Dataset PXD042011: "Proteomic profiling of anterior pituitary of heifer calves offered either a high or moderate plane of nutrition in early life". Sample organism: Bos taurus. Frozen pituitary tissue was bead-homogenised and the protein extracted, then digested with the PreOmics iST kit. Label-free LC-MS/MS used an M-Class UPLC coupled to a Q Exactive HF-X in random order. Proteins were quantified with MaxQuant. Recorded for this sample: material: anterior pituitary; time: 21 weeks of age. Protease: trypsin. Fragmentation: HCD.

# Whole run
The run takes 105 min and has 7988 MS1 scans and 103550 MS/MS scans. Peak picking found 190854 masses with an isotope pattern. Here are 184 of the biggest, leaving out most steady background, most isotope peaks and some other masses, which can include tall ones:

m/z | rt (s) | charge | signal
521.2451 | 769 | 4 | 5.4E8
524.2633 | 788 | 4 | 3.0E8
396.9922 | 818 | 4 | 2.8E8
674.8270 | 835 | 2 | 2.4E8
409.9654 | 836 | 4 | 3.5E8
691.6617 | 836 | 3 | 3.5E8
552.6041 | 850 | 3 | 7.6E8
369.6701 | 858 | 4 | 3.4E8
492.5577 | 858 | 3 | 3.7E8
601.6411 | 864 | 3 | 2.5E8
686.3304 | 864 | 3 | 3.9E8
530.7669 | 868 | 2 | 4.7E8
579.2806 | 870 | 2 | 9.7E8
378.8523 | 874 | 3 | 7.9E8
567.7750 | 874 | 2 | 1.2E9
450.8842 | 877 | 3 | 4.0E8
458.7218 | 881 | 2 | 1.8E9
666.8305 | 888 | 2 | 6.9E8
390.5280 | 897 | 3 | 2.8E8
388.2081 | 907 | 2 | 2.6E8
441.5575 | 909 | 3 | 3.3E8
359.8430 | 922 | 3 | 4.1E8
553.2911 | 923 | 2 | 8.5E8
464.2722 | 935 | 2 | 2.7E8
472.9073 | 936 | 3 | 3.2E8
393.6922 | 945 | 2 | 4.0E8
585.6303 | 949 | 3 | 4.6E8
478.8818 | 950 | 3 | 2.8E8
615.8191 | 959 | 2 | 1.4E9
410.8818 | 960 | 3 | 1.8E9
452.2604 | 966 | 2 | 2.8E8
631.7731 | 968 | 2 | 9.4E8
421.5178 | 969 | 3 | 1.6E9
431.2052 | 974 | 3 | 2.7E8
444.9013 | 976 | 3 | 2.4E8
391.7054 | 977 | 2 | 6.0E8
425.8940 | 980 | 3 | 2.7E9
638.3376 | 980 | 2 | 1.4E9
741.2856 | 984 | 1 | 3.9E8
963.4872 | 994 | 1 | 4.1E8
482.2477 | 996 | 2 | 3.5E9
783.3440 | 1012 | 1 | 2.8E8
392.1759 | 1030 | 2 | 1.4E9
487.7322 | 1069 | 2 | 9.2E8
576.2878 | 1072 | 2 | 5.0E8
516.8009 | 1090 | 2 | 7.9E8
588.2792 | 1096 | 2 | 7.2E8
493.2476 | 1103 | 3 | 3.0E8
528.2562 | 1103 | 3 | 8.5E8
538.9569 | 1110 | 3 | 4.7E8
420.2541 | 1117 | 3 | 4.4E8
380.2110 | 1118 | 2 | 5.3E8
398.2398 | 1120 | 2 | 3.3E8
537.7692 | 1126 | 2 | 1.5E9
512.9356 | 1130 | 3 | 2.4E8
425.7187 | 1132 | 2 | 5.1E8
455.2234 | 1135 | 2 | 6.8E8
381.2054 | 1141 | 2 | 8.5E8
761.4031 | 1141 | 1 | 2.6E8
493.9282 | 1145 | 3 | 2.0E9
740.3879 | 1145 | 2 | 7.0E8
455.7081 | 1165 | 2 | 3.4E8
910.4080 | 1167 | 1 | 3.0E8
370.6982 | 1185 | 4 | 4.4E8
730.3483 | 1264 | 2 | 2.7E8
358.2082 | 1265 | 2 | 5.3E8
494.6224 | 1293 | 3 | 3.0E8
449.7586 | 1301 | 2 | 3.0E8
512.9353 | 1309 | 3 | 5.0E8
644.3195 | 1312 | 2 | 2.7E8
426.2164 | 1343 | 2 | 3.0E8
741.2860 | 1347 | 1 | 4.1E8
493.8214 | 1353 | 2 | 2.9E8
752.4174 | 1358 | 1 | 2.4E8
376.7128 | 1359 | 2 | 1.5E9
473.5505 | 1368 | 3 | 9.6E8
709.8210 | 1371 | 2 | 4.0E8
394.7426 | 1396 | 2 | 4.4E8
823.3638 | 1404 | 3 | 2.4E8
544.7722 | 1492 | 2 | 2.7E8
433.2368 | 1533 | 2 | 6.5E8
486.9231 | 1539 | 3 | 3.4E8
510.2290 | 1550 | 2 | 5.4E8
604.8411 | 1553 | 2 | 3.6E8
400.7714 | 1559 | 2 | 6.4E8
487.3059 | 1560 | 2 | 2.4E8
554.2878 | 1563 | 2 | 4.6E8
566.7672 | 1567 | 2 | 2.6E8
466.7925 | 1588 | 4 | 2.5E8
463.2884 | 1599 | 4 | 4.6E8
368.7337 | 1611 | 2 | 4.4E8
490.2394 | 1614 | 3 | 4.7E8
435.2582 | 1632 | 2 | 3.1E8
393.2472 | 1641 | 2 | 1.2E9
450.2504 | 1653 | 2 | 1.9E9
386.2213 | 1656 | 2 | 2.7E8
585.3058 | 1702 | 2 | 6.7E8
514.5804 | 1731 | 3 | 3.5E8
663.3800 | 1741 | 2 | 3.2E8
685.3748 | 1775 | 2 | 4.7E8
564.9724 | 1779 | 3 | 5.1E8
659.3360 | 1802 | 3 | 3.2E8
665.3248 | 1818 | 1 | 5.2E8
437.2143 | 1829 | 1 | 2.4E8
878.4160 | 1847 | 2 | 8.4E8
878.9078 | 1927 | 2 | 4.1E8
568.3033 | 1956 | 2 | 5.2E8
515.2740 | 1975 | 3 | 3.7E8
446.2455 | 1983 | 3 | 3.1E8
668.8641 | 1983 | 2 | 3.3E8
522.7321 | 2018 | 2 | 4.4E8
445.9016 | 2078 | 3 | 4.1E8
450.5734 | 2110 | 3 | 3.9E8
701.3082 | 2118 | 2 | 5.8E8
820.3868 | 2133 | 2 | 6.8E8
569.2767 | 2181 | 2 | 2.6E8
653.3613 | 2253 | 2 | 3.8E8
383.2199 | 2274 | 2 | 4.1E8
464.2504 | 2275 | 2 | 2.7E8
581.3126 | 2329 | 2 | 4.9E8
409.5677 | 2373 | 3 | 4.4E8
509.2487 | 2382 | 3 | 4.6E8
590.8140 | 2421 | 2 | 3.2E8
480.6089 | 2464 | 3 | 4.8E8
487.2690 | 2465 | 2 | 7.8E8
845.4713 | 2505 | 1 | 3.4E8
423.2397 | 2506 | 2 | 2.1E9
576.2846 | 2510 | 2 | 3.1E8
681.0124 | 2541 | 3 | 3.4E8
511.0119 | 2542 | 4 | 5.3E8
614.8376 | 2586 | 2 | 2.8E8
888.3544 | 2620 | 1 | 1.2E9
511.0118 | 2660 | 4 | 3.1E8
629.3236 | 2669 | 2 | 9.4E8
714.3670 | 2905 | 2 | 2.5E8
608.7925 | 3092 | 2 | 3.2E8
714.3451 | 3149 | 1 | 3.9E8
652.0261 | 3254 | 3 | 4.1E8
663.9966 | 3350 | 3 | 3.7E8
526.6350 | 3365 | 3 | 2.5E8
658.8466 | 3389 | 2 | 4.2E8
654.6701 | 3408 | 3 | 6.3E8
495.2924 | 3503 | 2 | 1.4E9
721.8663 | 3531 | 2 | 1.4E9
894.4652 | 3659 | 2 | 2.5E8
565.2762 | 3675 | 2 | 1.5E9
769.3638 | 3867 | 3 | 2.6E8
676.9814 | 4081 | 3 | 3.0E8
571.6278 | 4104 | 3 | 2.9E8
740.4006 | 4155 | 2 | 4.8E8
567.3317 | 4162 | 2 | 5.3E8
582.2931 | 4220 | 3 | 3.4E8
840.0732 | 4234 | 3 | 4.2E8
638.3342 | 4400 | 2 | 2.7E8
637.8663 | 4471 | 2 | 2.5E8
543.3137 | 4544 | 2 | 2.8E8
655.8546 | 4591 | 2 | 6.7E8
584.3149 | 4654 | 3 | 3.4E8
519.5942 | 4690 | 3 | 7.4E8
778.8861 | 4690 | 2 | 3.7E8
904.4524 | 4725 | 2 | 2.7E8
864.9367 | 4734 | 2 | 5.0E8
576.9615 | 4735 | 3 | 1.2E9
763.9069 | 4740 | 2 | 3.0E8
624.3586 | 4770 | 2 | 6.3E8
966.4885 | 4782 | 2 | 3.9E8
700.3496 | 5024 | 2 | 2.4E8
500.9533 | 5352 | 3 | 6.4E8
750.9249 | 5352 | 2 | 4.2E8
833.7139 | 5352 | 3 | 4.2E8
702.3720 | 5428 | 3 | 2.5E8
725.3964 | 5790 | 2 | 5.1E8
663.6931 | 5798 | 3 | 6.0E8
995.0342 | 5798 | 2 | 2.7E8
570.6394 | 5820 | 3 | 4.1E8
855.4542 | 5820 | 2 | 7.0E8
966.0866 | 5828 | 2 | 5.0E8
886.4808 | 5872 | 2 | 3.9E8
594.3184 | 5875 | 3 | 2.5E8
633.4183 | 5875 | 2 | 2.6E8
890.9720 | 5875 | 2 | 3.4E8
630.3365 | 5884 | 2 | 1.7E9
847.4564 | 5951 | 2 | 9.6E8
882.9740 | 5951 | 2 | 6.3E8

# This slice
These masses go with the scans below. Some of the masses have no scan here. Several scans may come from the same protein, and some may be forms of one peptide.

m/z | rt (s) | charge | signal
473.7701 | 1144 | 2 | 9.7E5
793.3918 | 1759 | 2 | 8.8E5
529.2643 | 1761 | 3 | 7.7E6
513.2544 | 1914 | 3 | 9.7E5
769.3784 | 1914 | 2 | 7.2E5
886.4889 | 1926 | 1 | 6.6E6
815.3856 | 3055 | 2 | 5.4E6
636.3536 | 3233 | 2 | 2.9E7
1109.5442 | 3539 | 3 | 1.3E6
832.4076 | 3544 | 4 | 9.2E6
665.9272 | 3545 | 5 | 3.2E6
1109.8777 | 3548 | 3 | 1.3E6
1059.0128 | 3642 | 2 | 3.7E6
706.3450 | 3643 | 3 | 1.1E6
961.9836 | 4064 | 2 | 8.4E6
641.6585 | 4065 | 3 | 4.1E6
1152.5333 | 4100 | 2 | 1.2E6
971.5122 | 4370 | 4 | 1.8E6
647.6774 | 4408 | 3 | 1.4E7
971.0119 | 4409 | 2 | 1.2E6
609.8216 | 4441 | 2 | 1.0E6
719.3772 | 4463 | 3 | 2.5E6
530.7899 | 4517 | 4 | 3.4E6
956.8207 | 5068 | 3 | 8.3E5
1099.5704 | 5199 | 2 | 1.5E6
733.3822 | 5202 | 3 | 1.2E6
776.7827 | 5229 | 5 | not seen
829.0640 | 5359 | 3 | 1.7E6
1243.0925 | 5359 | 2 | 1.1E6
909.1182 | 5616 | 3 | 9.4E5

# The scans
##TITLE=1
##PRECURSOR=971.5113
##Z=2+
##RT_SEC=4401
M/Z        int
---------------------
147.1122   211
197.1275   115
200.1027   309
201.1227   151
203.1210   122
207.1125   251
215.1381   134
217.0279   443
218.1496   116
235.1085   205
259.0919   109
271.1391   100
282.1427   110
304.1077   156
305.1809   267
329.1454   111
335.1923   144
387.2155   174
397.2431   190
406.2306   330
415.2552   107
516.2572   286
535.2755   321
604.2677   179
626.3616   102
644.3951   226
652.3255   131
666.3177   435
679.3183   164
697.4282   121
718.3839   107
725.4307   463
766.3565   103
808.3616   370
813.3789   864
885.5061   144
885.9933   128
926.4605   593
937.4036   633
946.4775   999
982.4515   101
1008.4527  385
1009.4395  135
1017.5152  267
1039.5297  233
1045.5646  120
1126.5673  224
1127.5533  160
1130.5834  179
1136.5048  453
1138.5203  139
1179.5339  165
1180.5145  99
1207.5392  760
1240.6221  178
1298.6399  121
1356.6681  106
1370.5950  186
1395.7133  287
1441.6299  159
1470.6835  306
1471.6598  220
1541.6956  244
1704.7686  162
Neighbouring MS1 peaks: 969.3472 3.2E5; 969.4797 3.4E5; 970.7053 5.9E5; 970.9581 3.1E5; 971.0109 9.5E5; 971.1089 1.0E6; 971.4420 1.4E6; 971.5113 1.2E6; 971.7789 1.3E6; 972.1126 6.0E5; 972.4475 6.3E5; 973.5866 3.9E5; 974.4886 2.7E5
Fragment matches:
147.1122 → y1 +K
335.1923 → y3 +ST
644.3951 → y6 +PVI
1395.7133 → y13
215.1381 → b2 +LT
415.2552 → b4 +VT
197.1275 → b2-18
397.2431 → b4-18
ID: LTVTMPHTDGMLPVISTK as its M+1 isotope
Probability: 0.45
Lower-ranked matches: none found
Source protein: FRAS1-related extracellular matrix protein 2 (FREM2, F1MFH3), if the peptide is right

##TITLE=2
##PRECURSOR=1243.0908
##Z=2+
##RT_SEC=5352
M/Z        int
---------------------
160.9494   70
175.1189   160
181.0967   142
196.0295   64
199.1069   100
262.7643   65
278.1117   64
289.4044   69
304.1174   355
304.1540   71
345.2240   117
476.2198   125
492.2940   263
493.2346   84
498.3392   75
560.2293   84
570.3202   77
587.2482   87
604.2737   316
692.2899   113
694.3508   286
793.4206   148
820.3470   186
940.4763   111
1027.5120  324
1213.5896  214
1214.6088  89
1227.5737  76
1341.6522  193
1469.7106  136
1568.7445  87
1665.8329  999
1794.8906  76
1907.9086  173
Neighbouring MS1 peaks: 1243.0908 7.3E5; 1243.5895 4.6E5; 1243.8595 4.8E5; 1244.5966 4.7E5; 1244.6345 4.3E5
Fragment matches:
175.1189 → y1 +R
345.2240 → y3 +AV
492.2940 → y4 +F
694.3508 → y6 +SD
793.4206 → y7 +V
940.4763 → y8 +F
1027.5120 → y9 +S
1213.5896 → y10 +W
1341.6522 → y11 +Q
1469.7106 → y12 +Q
1665.8329 → y14 +PV
1907.9086 → y16 +NQ
692.2899 → b6
820.3470 → b7 +Q
560.2293 → b5-18
181.0967 → internal PT-18
199.1069 → internal PT
278.1117 → internal YN
604.2737 → internal PTYNQ
ID: SEPTYNQPVQQWSFVSDFAVR
Probability: 0.99
Lower-ranked matches: none found
Source protein: FRAS1-related extracellular matrix protein 2 (FREM2, F1MFH3)

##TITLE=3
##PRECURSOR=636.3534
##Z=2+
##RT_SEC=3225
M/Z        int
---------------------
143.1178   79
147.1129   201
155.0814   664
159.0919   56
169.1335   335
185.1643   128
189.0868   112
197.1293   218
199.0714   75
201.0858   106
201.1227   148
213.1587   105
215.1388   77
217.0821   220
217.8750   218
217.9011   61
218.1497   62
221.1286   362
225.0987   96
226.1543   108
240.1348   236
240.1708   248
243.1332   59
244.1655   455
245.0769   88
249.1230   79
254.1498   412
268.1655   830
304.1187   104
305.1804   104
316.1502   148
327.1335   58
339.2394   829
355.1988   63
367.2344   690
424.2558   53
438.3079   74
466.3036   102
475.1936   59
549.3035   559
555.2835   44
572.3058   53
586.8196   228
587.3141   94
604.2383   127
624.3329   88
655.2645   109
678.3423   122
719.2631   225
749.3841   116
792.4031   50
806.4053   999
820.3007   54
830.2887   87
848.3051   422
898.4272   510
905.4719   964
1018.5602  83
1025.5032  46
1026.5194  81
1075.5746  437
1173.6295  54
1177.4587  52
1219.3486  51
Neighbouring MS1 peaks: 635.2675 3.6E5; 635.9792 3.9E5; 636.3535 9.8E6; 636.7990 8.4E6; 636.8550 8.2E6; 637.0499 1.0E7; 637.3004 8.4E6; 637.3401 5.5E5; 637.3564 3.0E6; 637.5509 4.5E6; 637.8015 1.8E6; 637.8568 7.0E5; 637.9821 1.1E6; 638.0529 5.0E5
Fragment matches:
147.1129 → y1 +K
218.1497 → y2 +A
305.1804 → y3 +S
549.3035 → y5 +PF
678.3423 → y6 +E
749.3841 → y7 +A
806.4053 → y8 +G
905.4719 → y9 +V
1018.5602 → y10 +I
1075.5746 → y11 +G
586.8196 → y12^2+ +P
197.1293 → b2 +VP
254.1498 → b3 +G
367.2344 → b4 +I
466.3036 → b5 +V
201.1227 → y2-17
169.1335 → a2
226.1543 → a3
339.2394 → a4
438.3079 → a5
155.0814 → internal PG
185.1643 → internal IV-28
201.0858 → internal AE
213.1587 → internal IV
268.1655 → internal PGI
424.2558 → internal PGIVG
ID: VPGIVGAEPFSAK
Probability: 0.99
Lower-ranked matches: none found
Source protein: FRAS1-related extracellular matrix protein 2 (FREM2, F1MFH3)
Likely co-fragmented peptide: HSSYEDELSEVLEKPNDQAEPK, 4+, precursor 636.80. Ions: b2 225.0987, y2 244.1655, b4 475.1936, y5 572.3058, b5 604.2383, b6 719.2631, b7 848.3051, y8 898.4272, y9 1026.5194, b10 1177.4587

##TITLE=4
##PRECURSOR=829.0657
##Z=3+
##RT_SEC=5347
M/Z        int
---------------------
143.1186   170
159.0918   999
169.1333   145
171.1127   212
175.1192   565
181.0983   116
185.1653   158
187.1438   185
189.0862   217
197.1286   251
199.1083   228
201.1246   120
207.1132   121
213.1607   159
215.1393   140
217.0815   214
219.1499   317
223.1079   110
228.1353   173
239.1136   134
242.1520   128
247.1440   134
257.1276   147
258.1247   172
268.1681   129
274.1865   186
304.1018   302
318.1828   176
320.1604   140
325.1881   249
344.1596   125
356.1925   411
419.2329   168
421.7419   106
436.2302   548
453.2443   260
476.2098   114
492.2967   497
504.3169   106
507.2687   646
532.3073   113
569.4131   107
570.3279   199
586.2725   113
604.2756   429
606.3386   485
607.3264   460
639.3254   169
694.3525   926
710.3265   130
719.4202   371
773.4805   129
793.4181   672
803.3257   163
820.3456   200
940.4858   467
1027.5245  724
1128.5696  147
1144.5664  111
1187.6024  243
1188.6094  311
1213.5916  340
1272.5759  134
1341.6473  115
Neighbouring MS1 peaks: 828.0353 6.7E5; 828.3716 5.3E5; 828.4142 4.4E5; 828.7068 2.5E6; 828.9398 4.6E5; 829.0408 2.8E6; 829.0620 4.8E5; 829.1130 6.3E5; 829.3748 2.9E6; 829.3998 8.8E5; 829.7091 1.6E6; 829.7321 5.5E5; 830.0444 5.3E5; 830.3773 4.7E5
Same neutral mass as scan 2, in a different charge state and at about the same time. Shared peaks include that scan's y1, y4, y6, y7, y8, y9, y10 and y11.
Fragment matches:
175.1192 → y1 +R
274.1865 → y2 +V
492.2967 → y4 +FA
607.3264 → y5 +D
694.3525 → y6 +S
793.4181 → y7 +V
940.4858 → y8 +F
1027.5245 → y9 +S
1213.5916 → y10 +W
1341.6473 → y11 +Q
217.0815 → b2 +SE
820.3456 → b7
1272.5759 → b11
803.3257 → b7-17
189.0862 → a2
143.1186 → internal AV-28
169.1333 → internal PV-28
171.1127 → internal AV
181.0983 → internal PT-18
197.1286 → internal PV
199.1083 → internal PT
219.1499 → internal FV-28
228.1353 → internal VQ
247.1440 → internal FV
318.1828 → internal FAV
325.1881 → internal QPV
356.1925 → internal VQQ
453.2443 → internal QPVQ
476.2098 → internal PTYN
604.2756 → internal PTYNQ
639.3254 → internal PVQQW
159.0918 → immonium W
ID: SEPTYNQPVQQWSFVSDFAVR
Probability: 0.99
Lower-ranked matches: none found
Source protein: FRAS1-related extracellular matrix protein 2 (FREM2, F1MFH3)

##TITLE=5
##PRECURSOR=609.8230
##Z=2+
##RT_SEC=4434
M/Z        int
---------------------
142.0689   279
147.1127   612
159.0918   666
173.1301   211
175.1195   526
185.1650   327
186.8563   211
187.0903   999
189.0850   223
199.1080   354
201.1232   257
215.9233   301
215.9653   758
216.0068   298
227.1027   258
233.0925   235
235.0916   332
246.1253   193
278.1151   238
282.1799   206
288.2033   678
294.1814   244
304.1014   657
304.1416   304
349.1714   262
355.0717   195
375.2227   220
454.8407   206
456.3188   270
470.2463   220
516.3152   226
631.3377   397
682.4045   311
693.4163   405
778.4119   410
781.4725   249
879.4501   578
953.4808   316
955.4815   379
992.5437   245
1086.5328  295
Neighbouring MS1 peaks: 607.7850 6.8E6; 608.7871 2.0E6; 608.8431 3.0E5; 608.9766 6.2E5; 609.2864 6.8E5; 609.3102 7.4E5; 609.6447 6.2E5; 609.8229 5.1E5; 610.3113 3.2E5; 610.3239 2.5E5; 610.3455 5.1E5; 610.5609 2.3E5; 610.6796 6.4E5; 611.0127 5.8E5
Fragment matches:
175.1195 → y1 +R
288.2033 → y2 +I
516.3152 → y4 +LD
631.3377 → y5 +D
778.4119 → y6 +F
879.4501 → y7 +T
992.5437 → y8 +I
227.1027 → b2 +EP
199.1080 → a2
ID: EPITFDLDIR
Probability: 0.99
Lower-ranked matches: none found
Source protein: FRAS1-related extracellular matrix protein 2 (FREM2, F1MFH3)

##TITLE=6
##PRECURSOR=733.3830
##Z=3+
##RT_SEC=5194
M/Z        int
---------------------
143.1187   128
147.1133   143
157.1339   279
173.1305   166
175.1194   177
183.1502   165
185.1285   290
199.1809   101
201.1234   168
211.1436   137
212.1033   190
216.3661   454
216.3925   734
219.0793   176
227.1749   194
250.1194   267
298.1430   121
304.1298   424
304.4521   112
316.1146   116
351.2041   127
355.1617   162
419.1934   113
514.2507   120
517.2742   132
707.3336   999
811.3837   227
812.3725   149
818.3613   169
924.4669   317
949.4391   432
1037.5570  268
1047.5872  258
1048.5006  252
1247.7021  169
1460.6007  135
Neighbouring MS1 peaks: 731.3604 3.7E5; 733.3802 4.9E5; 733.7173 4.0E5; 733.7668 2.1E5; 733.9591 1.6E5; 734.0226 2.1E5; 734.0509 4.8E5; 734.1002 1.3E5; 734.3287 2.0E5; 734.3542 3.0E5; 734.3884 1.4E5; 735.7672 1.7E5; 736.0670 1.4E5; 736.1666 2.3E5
Fragment matches:
147.1133 → y1 +K
351.2041 → y3 +GF
707.3336 → y7
949.4391 → y9 +NQ
1048.5006 → y10 +V
185.1285 → b2 +LA
514.2507 → b5 +VDD
811.3837 → b8 +PEA
924.4669 → b9 +I
1037.5570 → b10 +L
818.3613 → y8-17
157.1339 → a2
199.1809 → internal IL-28
227.1749 → internal IL
ID: LAVDDPEAILLVNQPGSDGFK
Probability: 0.99
Lower-ranked matches: none found
Source protein: FRAS1-related extracellular matrix protein 2 (FREM2, F1MFH3)

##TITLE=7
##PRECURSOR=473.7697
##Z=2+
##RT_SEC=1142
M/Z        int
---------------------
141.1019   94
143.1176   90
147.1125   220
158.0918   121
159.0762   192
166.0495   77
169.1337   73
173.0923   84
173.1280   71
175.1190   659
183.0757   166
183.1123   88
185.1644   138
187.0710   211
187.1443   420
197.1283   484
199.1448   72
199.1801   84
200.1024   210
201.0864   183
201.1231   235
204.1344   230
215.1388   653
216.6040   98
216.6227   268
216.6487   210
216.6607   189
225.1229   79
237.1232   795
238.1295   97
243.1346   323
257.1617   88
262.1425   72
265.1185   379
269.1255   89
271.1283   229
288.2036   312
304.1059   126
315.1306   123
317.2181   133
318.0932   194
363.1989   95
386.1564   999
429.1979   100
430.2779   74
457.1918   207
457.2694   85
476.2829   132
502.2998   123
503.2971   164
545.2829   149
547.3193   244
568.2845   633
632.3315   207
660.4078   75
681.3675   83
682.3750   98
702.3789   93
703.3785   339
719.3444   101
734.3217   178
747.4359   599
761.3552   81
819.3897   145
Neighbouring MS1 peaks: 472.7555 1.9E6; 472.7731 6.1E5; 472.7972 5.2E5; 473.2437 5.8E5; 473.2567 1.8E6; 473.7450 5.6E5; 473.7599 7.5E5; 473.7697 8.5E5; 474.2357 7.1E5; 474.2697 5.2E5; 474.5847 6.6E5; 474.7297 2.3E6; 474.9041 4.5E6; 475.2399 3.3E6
Fragment matches:
175.1190 → y1 +R
363.1989 → y3 +TS
476.2829 → y4 +I
547.3193 → y5 +A
660.4078 → y6 +L
747.4359 → y7 +S
200.1024 → b2 +AQ
158.0918 → y1-17
183.0757 → b2-17
269.1255 → b3-18
ID: AQSLAITSR
Probability: 0.99
Lower-ranked matches: none found
Source protein: Cilia- and flagella-associated protein 53 (MBD1, A0AAA9SCN9)

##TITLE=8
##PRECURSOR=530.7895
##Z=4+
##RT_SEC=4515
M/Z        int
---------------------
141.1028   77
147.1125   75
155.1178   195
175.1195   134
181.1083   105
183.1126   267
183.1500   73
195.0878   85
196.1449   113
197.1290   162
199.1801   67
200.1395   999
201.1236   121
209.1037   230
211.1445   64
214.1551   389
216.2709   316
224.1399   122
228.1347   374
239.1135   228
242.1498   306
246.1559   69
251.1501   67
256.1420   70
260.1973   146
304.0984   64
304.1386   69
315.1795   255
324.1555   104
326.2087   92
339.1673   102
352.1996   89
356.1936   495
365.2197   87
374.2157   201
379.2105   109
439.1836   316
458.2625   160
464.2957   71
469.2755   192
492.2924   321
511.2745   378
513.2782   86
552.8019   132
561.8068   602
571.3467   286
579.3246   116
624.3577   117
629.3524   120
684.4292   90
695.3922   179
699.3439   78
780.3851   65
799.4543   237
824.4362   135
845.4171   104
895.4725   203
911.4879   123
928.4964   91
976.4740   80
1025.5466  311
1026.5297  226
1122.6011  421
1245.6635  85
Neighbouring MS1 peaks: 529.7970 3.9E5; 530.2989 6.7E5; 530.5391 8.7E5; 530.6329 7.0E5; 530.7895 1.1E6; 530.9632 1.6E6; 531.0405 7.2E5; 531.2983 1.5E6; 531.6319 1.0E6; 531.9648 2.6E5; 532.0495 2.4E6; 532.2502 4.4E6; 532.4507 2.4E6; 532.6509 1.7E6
Fragment matches:
175.1195 → y1 +R
246.1559 → y2 +A
374.2157 → y3 +Q
511.2745 → y4 +H
256.1420 → y4^2+
624.3577 → y5 +L
695.3922 → y6 +A
824.4362 → y7 +E
895.4725 → y8 +A
1026.5297 → y9 +M
209.1037 → b2 +HA
379.2105 → b4 +GL
492.2924 → b5 +I
629.3524 → b6 +H
315.1795 → b6^2+
365.2197 → b10^3+
928.4964 → b17-18^2+
181.1083 → a2
464.2957 → a5
242.1498 → internal AGL
352.1996 → internal LTH
ID: HAGLIHLLTHMAEALHQAR as its M+1 isotope
Probability: 0.99
Lower-ranked matches: none found
Source protein: Chitinase domain-containing protein 1 (CHID1, Q5EAB4)

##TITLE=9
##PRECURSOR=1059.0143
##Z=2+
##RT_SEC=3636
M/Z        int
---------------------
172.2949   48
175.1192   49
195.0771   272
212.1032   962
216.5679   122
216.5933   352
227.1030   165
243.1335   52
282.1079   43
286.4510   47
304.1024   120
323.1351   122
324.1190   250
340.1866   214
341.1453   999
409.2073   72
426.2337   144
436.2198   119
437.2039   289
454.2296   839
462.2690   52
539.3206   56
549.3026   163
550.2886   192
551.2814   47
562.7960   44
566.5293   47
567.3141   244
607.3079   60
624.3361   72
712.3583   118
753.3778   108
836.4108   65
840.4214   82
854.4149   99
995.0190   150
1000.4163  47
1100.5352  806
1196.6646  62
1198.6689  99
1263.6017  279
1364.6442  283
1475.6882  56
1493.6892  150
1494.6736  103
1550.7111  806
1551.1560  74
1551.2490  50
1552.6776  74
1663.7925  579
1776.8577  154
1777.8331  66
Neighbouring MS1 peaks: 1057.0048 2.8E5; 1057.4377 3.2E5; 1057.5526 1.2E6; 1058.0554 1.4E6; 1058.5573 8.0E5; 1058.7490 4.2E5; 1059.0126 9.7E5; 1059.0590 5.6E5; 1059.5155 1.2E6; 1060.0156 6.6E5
Fragment matches:
175.1192 → y1 +R
462.2690 → y4 +SSI
549.3026 → y5 +S
712.3583 → y6 +Y
840.4214 → y7 +Q
1100.5352 → y9 +PY
1263.6017 → y10 +Y
1364.6442 → y11 +T
1493.6892 → y12 +E
1550.7111 → y13 +G
1663.7925 → y14 +I
212.1032 → b2 +NP
341.1453 → b3 +E
454.2296 → b4 +I
567.3141 → b5 +I
624.3361 → b6 +G
753.3778 → b7 +E
1475.6882 → y12-18
195.0771 → b2-17
323.1351 → b3-18
324.1190 → b3-17
436.2198 → b4-18
437.2039 → b4-17
550.2886 → b5-17
607.3079 → b6-17
836.4108 → b8-18
426.2337 → a4
539.3206 → a5
227.1030 → internal PE
243.1335 → internal EI
340.1866 → internal PEI
ID: NPEIIGETYPYQYSSSIR
Probability: 0.99
Lower-ranked matches: none found
Source protein: FRAS1-related extracellular matrix protein 2 (FREM2, F1MFH3)

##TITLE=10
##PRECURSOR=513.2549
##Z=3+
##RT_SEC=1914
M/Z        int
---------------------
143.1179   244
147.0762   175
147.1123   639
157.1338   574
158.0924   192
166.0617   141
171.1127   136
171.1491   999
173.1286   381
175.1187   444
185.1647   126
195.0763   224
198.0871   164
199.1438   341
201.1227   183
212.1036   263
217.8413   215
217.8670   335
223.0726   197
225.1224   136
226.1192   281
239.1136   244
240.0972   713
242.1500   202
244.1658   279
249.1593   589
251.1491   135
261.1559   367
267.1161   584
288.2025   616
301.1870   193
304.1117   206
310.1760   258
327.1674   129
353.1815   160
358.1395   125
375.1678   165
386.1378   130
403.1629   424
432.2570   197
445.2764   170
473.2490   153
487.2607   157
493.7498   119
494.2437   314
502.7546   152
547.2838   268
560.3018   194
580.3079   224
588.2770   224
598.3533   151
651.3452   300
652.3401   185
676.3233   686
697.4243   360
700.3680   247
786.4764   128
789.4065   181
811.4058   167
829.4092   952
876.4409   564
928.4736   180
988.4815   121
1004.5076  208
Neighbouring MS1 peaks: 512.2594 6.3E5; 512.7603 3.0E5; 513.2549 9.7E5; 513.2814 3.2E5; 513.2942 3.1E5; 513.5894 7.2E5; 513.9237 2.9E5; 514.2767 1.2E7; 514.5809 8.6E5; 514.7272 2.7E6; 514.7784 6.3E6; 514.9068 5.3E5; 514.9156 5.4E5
Fragment matches:
147.1123 → y1 +K
432.2570 → y3 +RE
547.2838 → y4 +D
676.3233 → y5 +E
789.4065 → y6 +I
876.4409 → y7 +S
1004.5076 → y8 +Q
502.7546 → y8^2+
493.7498 → y8-18^2+
494.2437 → y8-17^2+
240.0972 → b2-18
403.1629 → b3-18
ID: EQYLQSIEDREK
Probability: 0.99
Lower-ranked matches: none found
Source protein: Succinate dehydrogenase [ubiquinone] iron-sulfur subunit, mitochondrial (SDHB, Q3T189)

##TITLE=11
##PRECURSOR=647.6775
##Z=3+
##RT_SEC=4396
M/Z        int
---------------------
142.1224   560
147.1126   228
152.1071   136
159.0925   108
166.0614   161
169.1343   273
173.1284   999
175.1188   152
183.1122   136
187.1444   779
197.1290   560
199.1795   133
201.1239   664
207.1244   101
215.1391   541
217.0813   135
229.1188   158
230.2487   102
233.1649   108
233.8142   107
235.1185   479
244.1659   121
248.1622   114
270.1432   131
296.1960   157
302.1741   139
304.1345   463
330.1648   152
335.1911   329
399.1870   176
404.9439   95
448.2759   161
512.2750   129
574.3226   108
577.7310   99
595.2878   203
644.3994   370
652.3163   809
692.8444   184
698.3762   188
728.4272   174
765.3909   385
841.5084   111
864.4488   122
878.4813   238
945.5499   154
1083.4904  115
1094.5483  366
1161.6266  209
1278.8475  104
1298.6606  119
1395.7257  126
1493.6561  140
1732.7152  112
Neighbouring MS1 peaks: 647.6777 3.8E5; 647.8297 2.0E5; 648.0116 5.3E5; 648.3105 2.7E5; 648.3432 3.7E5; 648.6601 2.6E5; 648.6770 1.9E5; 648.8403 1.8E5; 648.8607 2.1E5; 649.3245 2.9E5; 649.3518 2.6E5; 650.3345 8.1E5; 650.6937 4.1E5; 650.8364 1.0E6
Fragment matches:
147.1126 → y1 +K
248.1622 → y2 +T
335.1911 → y3 +S
448.2759 → y4 +I
644.3994 → y6 +PV
945.5499 → y9 +GML
1161.6266 → y11 +TD
1298.6606 → y12 +H
1395.7257 → y13 +P
698.3762 → y13^2+
215.1391 → b2 +LT
159.0925 → y3-18^2+
197.1290 → b2-18
296.1960 → b3-18
187.1444 → a2
ID: LTVTMPHTDGMLPVISTK
Probability: 0.99
Lower-ranked matches: none found
Source protein: FRAS1-related extracellular matrix protein 2 (FREM2, F1MFH3)

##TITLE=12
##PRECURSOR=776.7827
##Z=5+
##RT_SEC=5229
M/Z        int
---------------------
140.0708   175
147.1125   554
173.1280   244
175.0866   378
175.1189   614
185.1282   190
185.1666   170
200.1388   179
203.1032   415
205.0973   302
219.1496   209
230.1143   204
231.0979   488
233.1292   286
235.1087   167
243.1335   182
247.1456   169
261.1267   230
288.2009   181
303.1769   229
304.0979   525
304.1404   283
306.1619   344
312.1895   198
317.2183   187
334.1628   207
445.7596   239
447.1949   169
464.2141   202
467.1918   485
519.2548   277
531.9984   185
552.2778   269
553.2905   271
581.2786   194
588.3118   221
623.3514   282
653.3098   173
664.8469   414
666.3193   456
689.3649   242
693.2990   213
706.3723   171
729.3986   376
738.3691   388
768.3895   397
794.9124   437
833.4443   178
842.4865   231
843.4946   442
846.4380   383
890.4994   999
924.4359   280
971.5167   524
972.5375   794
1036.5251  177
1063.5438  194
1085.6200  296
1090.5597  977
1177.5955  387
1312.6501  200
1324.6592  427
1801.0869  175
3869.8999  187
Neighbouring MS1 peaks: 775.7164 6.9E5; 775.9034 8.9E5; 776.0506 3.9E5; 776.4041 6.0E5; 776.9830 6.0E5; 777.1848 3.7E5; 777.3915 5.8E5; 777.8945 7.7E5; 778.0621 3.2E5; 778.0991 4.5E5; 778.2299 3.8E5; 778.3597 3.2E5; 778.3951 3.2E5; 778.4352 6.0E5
Fragment matches:
175.1189 → y1 +R
288.2009 → y2 +L
623.3514 → y5 +TFS
445.7596 → y8^2+ +PGL
664.8469 → y12^2+
738.3691 → y13^2+ +M(ox)
794.9124 → y14^2+ +I
231.0979 → b2 +TE
303.1769 → y5-18^2+
706.3723 → y13-64^2+
203.1032 → a2
ID: TEAQFHGLFVLSHPASFTSSM(ox)IM(ox)SVDHPGLTFSLR
Probability: 0.60
Lower-ranked matches: none found
Source protein: FRAS1-related extracellular matrix protein 2 (FREM2, F1MFH3), if the peptide is right

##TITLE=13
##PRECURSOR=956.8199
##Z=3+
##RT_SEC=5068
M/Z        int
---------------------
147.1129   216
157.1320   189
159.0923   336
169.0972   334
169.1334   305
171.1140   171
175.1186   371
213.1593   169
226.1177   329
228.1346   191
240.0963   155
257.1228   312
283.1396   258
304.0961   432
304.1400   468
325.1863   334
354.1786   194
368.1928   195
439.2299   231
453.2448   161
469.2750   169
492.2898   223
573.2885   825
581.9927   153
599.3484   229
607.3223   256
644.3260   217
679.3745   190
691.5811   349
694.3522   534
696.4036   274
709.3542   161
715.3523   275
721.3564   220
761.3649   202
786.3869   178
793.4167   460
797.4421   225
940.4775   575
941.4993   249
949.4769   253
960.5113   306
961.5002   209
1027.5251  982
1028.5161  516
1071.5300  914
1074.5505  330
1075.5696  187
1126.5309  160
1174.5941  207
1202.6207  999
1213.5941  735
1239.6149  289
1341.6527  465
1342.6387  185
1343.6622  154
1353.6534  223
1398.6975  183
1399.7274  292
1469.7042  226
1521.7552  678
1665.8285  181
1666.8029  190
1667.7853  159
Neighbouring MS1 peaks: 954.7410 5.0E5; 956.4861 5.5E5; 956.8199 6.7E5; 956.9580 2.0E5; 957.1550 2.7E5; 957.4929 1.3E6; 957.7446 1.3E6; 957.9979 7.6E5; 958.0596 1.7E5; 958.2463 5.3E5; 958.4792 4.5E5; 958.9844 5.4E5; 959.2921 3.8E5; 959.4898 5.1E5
Fragment matches:
175.1186 → y1 +R
492.2898 → y4 +FAV
607.3223 → y5 +D
694.3522 → y6 +S
793.4167 → y7 +V
940.4775 → y8 +F
1027.5251 → y9 +S
1213.5941 → y10 +W
1341.6527 → y11 +Q
1469.7042 → y12 +Q
1665.8285 → y14 +PV
599.3484 → b5
696.4036 → b6 +P
797.4421 → b7 +T
960.5113 → b8 +Y
1074.5505 → b9 +N
1202.6207 → b10 +Q
1126.5309 → y19-17^2+
679.3745 → b6-17
325.1863 → internal QPV
439.2299 → internal NQPV
453.2448 → internal QPVQ
159.0923 → immonium W
ID: LIRSEPTYNQPVQQWSFVSDFAVR as its M+1 isotope
Probability: 0.99
Lower-ranked matches: none found
Source protein: FRAS1-related extracellular matrix protein 2 (FREM2, F1MFH3)

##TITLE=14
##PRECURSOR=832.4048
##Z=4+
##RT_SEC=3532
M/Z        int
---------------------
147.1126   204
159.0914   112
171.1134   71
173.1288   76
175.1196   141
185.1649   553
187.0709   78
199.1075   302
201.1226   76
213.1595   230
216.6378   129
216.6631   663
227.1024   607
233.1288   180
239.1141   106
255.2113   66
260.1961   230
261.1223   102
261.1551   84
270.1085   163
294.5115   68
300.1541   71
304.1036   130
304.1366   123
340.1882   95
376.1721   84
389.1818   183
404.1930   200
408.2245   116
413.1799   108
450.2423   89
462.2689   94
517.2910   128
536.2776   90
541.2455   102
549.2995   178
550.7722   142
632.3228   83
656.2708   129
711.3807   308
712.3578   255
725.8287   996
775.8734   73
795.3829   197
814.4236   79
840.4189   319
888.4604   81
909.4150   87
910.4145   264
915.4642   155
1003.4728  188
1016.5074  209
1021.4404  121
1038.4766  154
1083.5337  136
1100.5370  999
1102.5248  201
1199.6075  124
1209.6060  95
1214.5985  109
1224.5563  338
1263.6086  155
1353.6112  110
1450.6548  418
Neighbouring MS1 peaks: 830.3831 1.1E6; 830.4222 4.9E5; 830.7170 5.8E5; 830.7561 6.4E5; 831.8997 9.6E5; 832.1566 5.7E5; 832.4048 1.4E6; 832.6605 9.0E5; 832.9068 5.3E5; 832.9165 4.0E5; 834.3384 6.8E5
Against scan 9, the neutral mass is about 1209.58 Da heavier. Recurring here: that scan's y1, y4, y5, y6, y7, y9 and y10.
Fragment matches:
175.1196 → y1 +R
462.2689 → y4 +SSI
549.2995 → y5 +S
712.3578 → y6 +Y
840.4189 → y7 +Q
1003.4728 → y8 +Y
1100.5370 → y9 +P
550.7722 → y9^2+
1263.6086 → y10 +Y
239.1141 → b2 +TH
376.1721 → b3 +H
909.4150 → b8
1209.6060 → b11 +ATK
775.8734 → b14^2+ +N(deam)PE
300.1541 → internal IGE
340.1882 → internal PEI
389.1818 → internal PYQ
ID: THHGFLTDATKN(deam)PEIIGETYPYQYSSSIR
Probability: 0.65
Lower-ranked matches: THHGFLTDATKNPEIIGETYPYQYSSSIR as its M+1 isotope, 0.25
Source protein: FRAS1-related extracellular matrix protein 2 (FREM2, F1MFH3)

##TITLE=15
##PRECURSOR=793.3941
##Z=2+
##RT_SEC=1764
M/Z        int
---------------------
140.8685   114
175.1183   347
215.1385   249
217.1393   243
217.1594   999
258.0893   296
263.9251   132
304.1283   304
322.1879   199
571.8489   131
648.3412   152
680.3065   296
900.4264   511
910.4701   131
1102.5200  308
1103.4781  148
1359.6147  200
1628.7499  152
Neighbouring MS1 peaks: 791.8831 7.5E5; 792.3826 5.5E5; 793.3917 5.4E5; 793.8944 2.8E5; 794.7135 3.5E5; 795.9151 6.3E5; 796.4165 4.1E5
Fragment matches:
175.1183 → y1 +R
322.1879 → y2 +F
900.4264 → y7
1102.5200 → y9 +TT
1359.6147 → y11 +PC(cam)
680.3065 → y11^2+
ID: LLPC(cam)TTPSHQEFR
Probability: 0.90
Lower-ranked matches: none found
Source protein: FRAS1-related extracellular matrix protein 2 (FREM2, F1MFH3)

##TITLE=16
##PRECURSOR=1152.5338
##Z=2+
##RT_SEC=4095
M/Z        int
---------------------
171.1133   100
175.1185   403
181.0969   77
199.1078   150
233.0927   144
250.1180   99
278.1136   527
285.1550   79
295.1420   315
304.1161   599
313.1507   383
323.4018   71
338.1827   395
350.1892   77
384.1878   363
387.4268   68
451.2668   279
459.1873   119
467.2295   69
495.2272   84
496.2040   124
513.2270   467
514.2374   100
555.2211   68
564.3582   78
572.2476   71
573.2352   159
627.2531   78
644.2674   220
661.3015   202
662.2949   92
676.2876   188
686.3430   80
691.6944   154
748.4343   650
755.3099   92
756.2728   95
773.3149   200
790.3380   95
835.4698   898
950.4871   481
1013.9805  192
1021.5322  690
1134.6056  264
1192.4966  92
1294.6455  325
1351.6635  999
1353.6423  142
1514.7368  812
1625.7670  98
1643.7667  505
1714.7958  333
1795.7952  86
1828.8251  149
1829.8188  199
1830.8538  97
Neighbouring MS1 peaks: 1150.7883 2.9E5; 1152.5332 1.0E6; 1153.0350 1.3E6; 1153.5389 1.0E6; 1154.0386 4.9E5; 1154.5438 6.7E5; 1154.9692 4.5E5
Fragment matches:
175.1185 → y1 +R
338.1827 → y2 +Y
451.2668 → y3 +L
564.3582 → y4 +L
748.4343 → y6 +PS
835.4698 → y7 +S
950.4871 → y8 +D
1021.5322 → y9 +A
1134.6056 → y10 +L
1294.6455 → y11 +C(cam)
1351.6635 → y12 +G
1514.7368 → y13 +Y
1643.7667 → y14 +E
1714.7958 → y15 +A
1828.8251 → y16 +N
1013.9805 → y18^2+ +PT
278.1136 → b2 +YN
661.3015 → b6
790.3380 → b7 +E
1625.7670 → y14-18
459.1873 → b4-17
572.2476 → b5-18
573.2352 → b5-17
644.2674 → b6-17
773.3149 → b7-17
250.1180 → a2
171.1133 → internal PT-28
181.0969 → internal PT-18
199.1078 → internal PT
295.1420 → internal NPT-18
313.1507 → internal NPT
384.1878 → internal PTNA
513.2270 → internal PTNAE
1829.8188 → y16 M+1
ID: YNPTNAEYGC(cam)LADSPSLLYR
Probability: 0.99
Lower-ranked matches: none found
Source protein: FRAS1-related extracellular matrix protein 2 (FREM2, F1MFH3)

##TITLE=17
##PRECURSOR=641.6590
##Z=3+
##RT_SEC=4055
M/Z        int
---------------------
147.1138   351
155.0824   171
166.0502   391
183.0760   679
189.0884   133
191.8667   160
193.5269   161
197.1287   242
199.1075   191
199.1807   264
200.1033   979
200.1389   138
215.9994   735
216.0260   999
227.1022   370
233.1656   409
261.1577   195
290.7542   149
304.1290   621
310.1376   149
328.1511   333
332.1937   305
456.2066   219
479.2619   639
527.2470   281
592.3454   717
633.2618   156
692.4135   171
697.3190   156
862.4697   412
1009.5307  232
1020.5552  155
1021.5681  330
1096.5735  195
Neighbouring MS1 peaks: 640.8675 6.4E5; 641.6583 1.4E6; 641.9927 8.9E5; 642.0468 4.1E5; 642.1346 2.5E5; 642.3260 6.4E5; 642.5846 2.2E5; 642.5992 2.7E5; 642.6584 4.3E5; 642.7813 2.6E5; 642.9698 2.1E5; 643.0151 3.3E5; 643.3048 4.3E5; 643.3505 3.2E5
Fragment matches:
147.1138 → y1 +K
332.1937 → y3 +NA
479.2619 → y4 +F
592.3454 → y5 +L
1096.5735 → y10
200.1033 → b2 +AQ
527.2470 → b5 +PET
200.1389 → y2-18
183.0760 → b2-17
189.0884 → internal TS
199.1075 → internal PE-28
227.1022 → internal PE
233.1656 → internal LF-28
261.1577 → internal LF
310.1376 → internal PET-18
328.1511 → internal PET
456.2066 → internal QPET
ID: AQPETQATSFGNVLFNAK
Probability: 0.99
Lower-ranked matches: none found
Source protein: FRAS1-related extracellular matrix protein 2 (FREM2, F1MFH3)

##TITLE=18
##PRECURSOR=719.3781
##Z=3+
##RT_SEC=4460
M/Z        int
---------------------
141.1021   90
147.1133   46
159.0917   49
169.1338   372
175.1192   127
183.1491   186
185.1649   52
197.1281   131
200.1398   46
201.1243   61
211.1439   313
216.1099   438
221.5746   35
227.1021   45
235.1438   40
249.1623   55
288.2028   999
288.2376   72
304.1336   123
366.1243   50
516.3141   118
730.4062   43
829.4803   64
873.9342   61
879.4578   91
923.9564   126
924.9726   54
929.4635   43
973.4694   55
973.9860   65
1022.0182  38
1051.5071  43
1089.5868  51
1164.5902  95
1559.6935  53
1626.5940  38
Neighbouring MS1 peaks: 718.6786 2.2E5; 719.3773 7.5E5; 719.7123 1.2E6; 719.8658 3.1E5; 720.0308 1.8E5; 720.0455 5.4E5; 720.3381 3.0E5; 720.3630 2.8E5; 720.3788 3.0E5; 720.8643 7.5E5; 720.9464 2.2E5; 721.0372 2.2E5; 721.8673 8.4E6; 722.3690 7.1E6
Against scan 5, this peptide measures about 937.48 Da heavier. Shared peaks include that scan's y1, y2, y4 and y7. Shifted by that mass: scan 5's b2 to 1164.5902 (b10 here).
Fragment matches:
175.1192 → y1 +R
288.2028 → y2 +I
516.3141 → y4 +LD
879.4578 → y7 +TFD
1089.5868 → y9 +PI
923.9564 → y15^2+
1022.0182 → y17^2+ +PV
211.1439 → b2 +LP
1164.5902 → b10
183.1491 → a2
169.1338 → internal PV-28
197.1281 → internal PV
201.1243 → internal VT
227.1021 → internal EP
ID: LPVTC(cam)NPREPITFDLDIR
Probability: 0.99
Lower-ranked matches: none found
Source protein: FRAS1-related extracellular matrix protein 2 (FREM2, F1MFH3)

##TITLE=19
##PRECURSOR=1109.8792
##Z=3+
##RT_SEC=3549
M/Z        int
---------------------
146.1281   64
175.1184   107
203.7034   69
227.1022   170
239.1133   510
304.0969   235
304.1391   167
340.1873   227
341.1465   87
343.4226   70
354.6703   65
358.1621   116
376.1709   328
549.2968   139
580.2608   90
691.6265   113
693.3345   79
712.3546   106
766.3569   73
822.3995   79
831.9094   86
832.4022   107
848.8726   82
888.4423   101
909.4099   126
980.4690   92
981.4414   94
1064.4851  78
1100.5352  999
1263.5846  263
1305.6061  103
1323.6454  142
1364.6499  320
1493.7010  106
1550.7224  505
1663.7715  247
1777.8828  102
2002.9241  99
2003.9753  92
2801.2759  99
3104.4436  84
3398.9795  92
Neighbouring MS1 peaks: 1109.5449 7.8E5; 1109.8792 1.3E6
Fragment matches:
175.1184 → y1 +R
549.2968 → y5
712.3546 → y6 +Y
1100.5352 → y9 +PYQ
1263.5846 → y10 +Y
1364.6499 → y11 +T
1493.7010 → y12 +E
1550.7224 → y13 +G
1663.7715 → y14 +I
832.4022 → y14^2+
239.1133 → b2 +TH
376.1709 → b3 +H
580.2608 → b5 +GF
693.3345 → b6 +L
909.4099 → b8 +TD
980.4690 → b9 +A
1323.6454 → b12 +TKN
831.9094 → b15^2+ +PEI
888.4423 → b16^2+ +I
822.3995 → y7-18
358.1621 → b3-18
766.3569 → b14-18^2+
227.1022 → internal PE
340.1873 → internal PEI
341.1465 → internal NPE
ID: THHGFLTDATKNPEIIGETYPYQYSSSIR as its M+2 isotope
Probability: 0.99
Lower-ranked matches: none found
Source protein: FRAS1-related extracellular matrix protein 2 (FREM2, F1MFH3)

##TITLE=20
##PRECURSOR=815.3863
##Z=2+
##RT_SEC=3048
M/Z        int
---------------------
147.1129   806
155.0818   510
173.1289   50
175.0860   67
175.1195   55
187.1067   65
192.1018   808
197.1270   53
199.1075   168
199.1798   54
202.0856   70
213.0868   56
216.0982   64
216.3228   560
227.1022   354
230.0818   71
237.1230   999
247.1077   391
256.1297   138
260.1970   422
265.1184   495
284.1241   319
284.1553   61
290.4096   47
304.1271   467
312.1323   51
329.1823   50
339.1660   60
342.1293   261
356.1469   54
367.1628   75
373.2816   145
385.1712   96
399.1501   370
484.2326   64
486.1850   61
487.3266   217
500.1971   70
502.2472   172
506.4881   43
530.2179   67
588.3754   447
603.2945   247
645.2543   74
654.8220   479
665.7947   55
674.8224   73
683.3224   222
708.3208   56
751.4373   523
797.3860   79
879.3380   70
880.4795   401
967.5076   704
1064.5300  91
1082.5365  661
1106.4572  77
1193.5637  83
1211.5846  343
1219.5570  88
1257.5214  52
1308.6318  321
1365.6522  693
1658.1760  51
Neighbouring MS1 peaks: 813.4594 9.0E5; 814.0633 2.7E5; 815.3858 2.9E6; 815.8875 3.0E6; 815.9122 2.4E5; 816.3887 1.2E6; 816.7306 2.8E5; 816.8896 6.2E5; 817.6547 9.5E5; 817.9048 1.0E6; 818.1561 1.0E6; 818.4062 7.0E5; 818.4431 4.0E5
Fragment matches:
147.1129 → y1 +K
260.1970 → y2 +I
373.2816 → y3 +L
487.3266 → y4 +N
588.3754 → y5 +T
751.4373 → y6 +Y
880.4795 → y7 +E
967.5076 → y8 +S
1082.5365 → y9 +D
1211.5846 → y10 +E
1308.6318 → y11 +P
654.8220 → y11^2+
1365.6522 → y12 +G
265.1184 → b2 +YT
879.3380 → b8
1064.5300 → y9-18
1193.5637 → y10-18
674.8224 → y12-17^2+
247.1077 → b2-18
304.1271 → b3-18
645.2543 → b6-18
237.1230 → a2
155.0818 → internal GP
199.1075 → internal PE-28
216.0982 → internal TN
227.1022 → internal PE
256.1297 → internal TGP
284.1241 → internal GPE
329.1823 → internal TNL
342.1293 → internal PED
385.1712 → internal TGPE
399.1501 → internal GPED
ID: YTGPEDSEYTNLIK
Probability: 0.99
Lower-ranked matches: none found
Source protein: FRAS1-related extracellular matrix protein 2 (FREM2, F1MFH3)

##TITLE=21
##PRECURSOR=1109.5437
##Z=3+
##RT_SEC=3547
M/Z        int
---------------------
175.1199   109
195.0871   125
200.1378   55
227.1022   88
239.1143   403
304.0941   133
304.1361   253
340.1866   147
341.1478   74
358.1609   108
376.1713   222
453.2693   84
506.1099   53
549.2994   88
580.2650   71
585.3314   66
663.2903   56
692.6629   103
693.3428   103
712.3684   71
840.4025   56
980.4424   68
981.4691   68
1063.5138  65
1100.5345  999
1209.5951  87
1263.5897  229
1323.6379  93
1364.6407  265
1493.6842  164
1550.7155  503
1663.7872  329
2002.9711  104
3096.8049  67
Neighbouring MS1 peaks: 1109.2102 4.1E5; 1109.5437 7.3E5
Fragment matches:
175.1199 → y1 +R
549.2994 → y5
1100.5345 → y9
1263.5897 → y10 +Y
1364.6407 → y11 +T
1493.6842 → y12 +E
1550.7155 → y13 +G
1663.7872 → y14 +I
2002.9711 → y17 +PEI
239.1143 → b2 +TH
376.1713 → b3 +H
580.2650 → b5 +GF
693.3428 → b6 +L
1209.5951 → b11
1323.6379 → b12 +N
358.1609 → b3-18
195.0871 → internal HG
227.1022 → internal PE
340.1866 → internal PEI
453.2693 → internal PEII
ID: THHGFLTDATKNPEIIGETYPYQYSSSIR as its M+1 isotope
Probability: 0.99
Lower-ranked matches: none found
Source protein: FRAS1-related extracellular matrix protein 2 (FREM2, F1MFH3)

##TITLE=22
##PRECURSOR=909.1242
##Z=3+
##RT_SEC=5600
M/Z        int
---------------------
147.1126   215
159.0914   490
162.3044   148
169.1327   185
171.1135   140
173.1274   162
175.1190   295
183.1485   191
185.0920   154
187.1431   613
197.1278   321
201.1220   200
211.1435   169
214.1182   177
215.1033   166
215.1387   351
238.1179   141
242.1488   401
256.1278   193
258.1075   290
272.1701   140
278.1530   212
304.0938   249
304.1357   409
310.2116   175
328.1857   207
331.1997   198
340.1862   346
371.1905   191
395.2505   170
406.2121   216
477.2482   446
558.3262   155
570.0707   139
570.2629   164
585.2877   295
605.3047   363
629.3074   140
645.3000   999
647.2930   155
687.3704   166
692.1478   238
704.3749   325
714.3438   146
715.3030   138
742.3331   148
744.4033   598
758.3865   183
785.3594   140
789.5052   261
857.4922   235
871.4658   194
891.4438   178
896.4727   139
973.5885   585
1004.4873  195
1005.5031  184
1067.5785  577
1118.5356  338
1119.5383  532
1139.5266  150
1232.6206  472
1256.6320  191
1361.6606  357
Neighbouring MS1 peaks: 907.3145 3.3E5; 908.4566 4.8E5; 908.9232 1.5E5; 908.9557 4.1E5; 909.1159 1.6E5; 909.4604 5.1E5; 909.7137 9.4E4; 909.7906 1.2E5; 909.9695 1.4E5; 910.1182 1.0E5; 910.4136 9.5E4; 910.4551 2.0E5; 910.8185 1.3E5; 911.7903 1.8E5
Fragment matches:
147.1126 → y1 +K
331.1997 → y3 +PS
645.3000 → y6 +PGC(cam)
758.3865 → y7 +L
871.4658 → y8 +L
1067.5785 → y10 +PV
258.1075 → b3 +ADA
159.0914 → immonium W
ID: ADAQEDWTPGTAILTSPVLLPGC(cam)PSK as its M+1 isotope
Probability: 0.90
Lower-ranked matches: none found
Source protein: Cilia- and flagella-associated protein 53 (MBD1, A0AAA9SCN9)

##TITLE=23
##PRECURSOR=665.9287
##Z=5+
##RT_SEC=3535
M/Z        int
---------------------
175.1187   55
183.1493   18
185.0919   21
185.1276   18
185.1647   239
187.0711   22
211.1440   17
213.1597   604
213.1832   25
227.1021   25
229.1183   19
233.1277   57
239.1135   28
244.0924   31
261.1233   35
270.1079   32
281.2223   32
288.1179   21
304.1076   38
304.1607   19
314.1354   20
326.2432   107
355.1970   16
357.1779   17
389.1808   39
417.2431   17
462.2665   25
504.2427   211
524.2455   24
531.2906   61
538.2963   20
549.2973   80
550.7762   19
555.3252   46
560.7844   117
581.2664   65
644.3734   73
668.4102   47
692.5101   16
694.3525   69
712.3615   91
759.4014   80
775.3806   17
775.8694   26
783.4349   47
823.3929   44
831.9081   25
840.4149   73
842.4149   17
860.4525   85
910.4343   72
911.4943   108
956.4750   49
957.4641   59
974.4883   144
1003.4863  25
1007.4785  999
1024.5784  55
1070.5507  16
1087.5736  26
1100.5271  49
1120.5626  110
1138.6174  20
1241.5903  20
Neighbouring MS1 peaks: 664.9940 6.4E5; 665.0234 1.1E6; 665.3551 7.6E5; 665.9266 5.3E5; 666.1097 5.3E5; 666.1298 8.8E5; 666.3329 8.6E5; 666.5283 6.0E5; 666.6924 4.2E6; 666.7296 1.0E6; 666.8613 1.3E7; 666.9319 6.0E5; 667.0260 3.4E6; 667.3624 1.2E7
Relative to scan 9, this peptide measures about 1208.59 Da heavier. Shared peaks include scan 9's y1, y4, y5, y6, y7 and y9.
Fragment matches:
175.1187 → y1 +R
462.2665 → y4 +SSI
549.2973 → y5 +S
712.3615 → y6 +Y
840.4149 → y7 +Q
1003.4863 → y8 +Y
1100.5271 → y9 +P
550.7762 → y9^2+
775.8694 → y13^2+
239.1135 → b2 +TH
775.3806 → b14^2+
831.9081 → b15^2+ +I
531.2906 → y5-18
694.3525 → y6-18
823.3929 → y7-17
ID: THHGFLTDATKNPEIIGETYPYQYSSSIR
Probability: 0.90
Lower-ranked matches: none found
Source protein: FRAS1-related extracellular matrix protein 2 (FREM2, F1MFH3)

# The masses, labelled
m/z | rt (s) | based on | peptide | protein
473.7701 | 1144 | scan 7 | AQSLAITSR | MBD1
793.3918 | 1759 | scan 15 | LLPC(cam)TTPSHQEFR | FREM2
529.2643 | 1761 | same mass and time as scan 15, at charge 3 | LLPC(cam)TTPSHQEFR | FREM2
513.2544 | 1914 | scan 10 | EQYLQSIEDREK | SDHB
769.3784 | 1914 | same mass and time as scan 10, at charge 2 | EQYLQSIEDREK | SDHB
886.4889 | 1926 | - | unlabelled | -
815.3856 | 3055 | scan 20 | YTGPEDSEYTNLIK | FREM2
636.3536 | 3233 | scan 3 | VPGIVGAEPFSAK | FREM2
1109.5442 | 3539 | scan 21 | THHGFLTDATKNPEIIGETYPYQYSSSIR as its M+1 isotope | FREM2
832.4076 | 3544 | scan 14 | THHGFLTDATKN(deam)PEIIGETYPYQYSSSIR (uncertain) | FREM2
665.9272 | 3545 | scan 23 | THHGFLTDATKNPEIIGETYPYQYSSSIR | FREM2
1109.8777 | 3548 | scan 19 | THHGFLTDATKNPEIIGETYPYQYSSSIR as its M+2 isotope | FREM2
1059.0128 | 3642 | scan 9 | NPEIIGETYPYQYSSSIR | FREM2
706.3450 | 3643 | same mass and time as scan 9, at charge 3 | NPEIIGETYPYQYSSSIR | FREM2
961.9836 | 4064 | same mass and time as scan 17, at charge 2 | AQPETQATSFGNVLFNAK | FREM2
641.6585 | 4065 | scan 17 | AQPETQATSFGNVLFNAK | FREM2
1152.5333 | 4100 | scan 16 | YNPTNAEYGC(cam)LADSPSLLYR | FREM2
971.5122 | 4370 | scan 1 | LTVTMPHTDGMLPVISTK as its M+1 isotope (only a guess) | FREM2, if the peptide is right
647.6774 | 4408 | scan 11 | LTVTMPHTDGMLPVISTK | FREM2
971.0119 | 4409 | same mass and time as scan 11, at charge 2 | LTVTMPHTDGMLPVISTK | FREM2
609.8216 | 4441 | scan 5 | EPITFDLDIR | FREM2
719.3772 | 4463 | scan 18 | LPVTC(cam)NPREPITFDLDIR | FREM2
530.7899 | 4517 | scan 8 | HAGLIHLLTHMAEALHQAR as its M+1 isotope | CHID1
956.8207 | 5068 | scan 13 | LIRSEPTYNQPVQQWSFVSDFAVR as its M+1 isotope | FREM2
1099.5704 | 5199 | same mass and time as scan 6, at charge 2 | LAVDDPEAILLVNQPGSDGFK | FREM2
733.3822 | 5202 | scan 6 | LAVDDPEAILLVNQPGSDGFK | FREM2
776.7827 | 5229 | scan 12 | TEAQFHGLFVLSHPASFTSSM(ox)IM(ox)SVDHPGLTFSLR (uncertain) | FREM2, if the peptide is right
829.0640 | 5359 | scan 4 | SEPTYNQPVQQWSFVSDFAVR | FREM2
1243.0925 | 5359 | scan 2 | SEPTYNQPVQQWSFVSDFAVR | FREM2
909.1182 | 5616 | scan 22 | ADAQEDWTPGTAILTSPVLLPGC(cam)PSK as its M+1 isotope | MBD1

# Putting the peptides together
- Scans 2, 3, 4, 5, 6, 9, 11, 13, 14, 15, 16, 17, 18, 19, 20, 21 and 23: 13 peptides of FRAS1-related extracellular matrix protein 2 (FREM2, F1MFH3). These scans cover residues 2513-2525, 2528-2559, 2591-2619, 2782-2805, 2815-2845, 2930-2949 and 2956-2994 of its 3172 residues. Scans 1 and 12 may belong here too.
- Scans 7 and 22: 2 peptides of Cilia- and flagella-associated protein 53 (MBD1, A0AAA9SCN9). These scans cover residues 76-84 and 529-554 of its 1171 residues.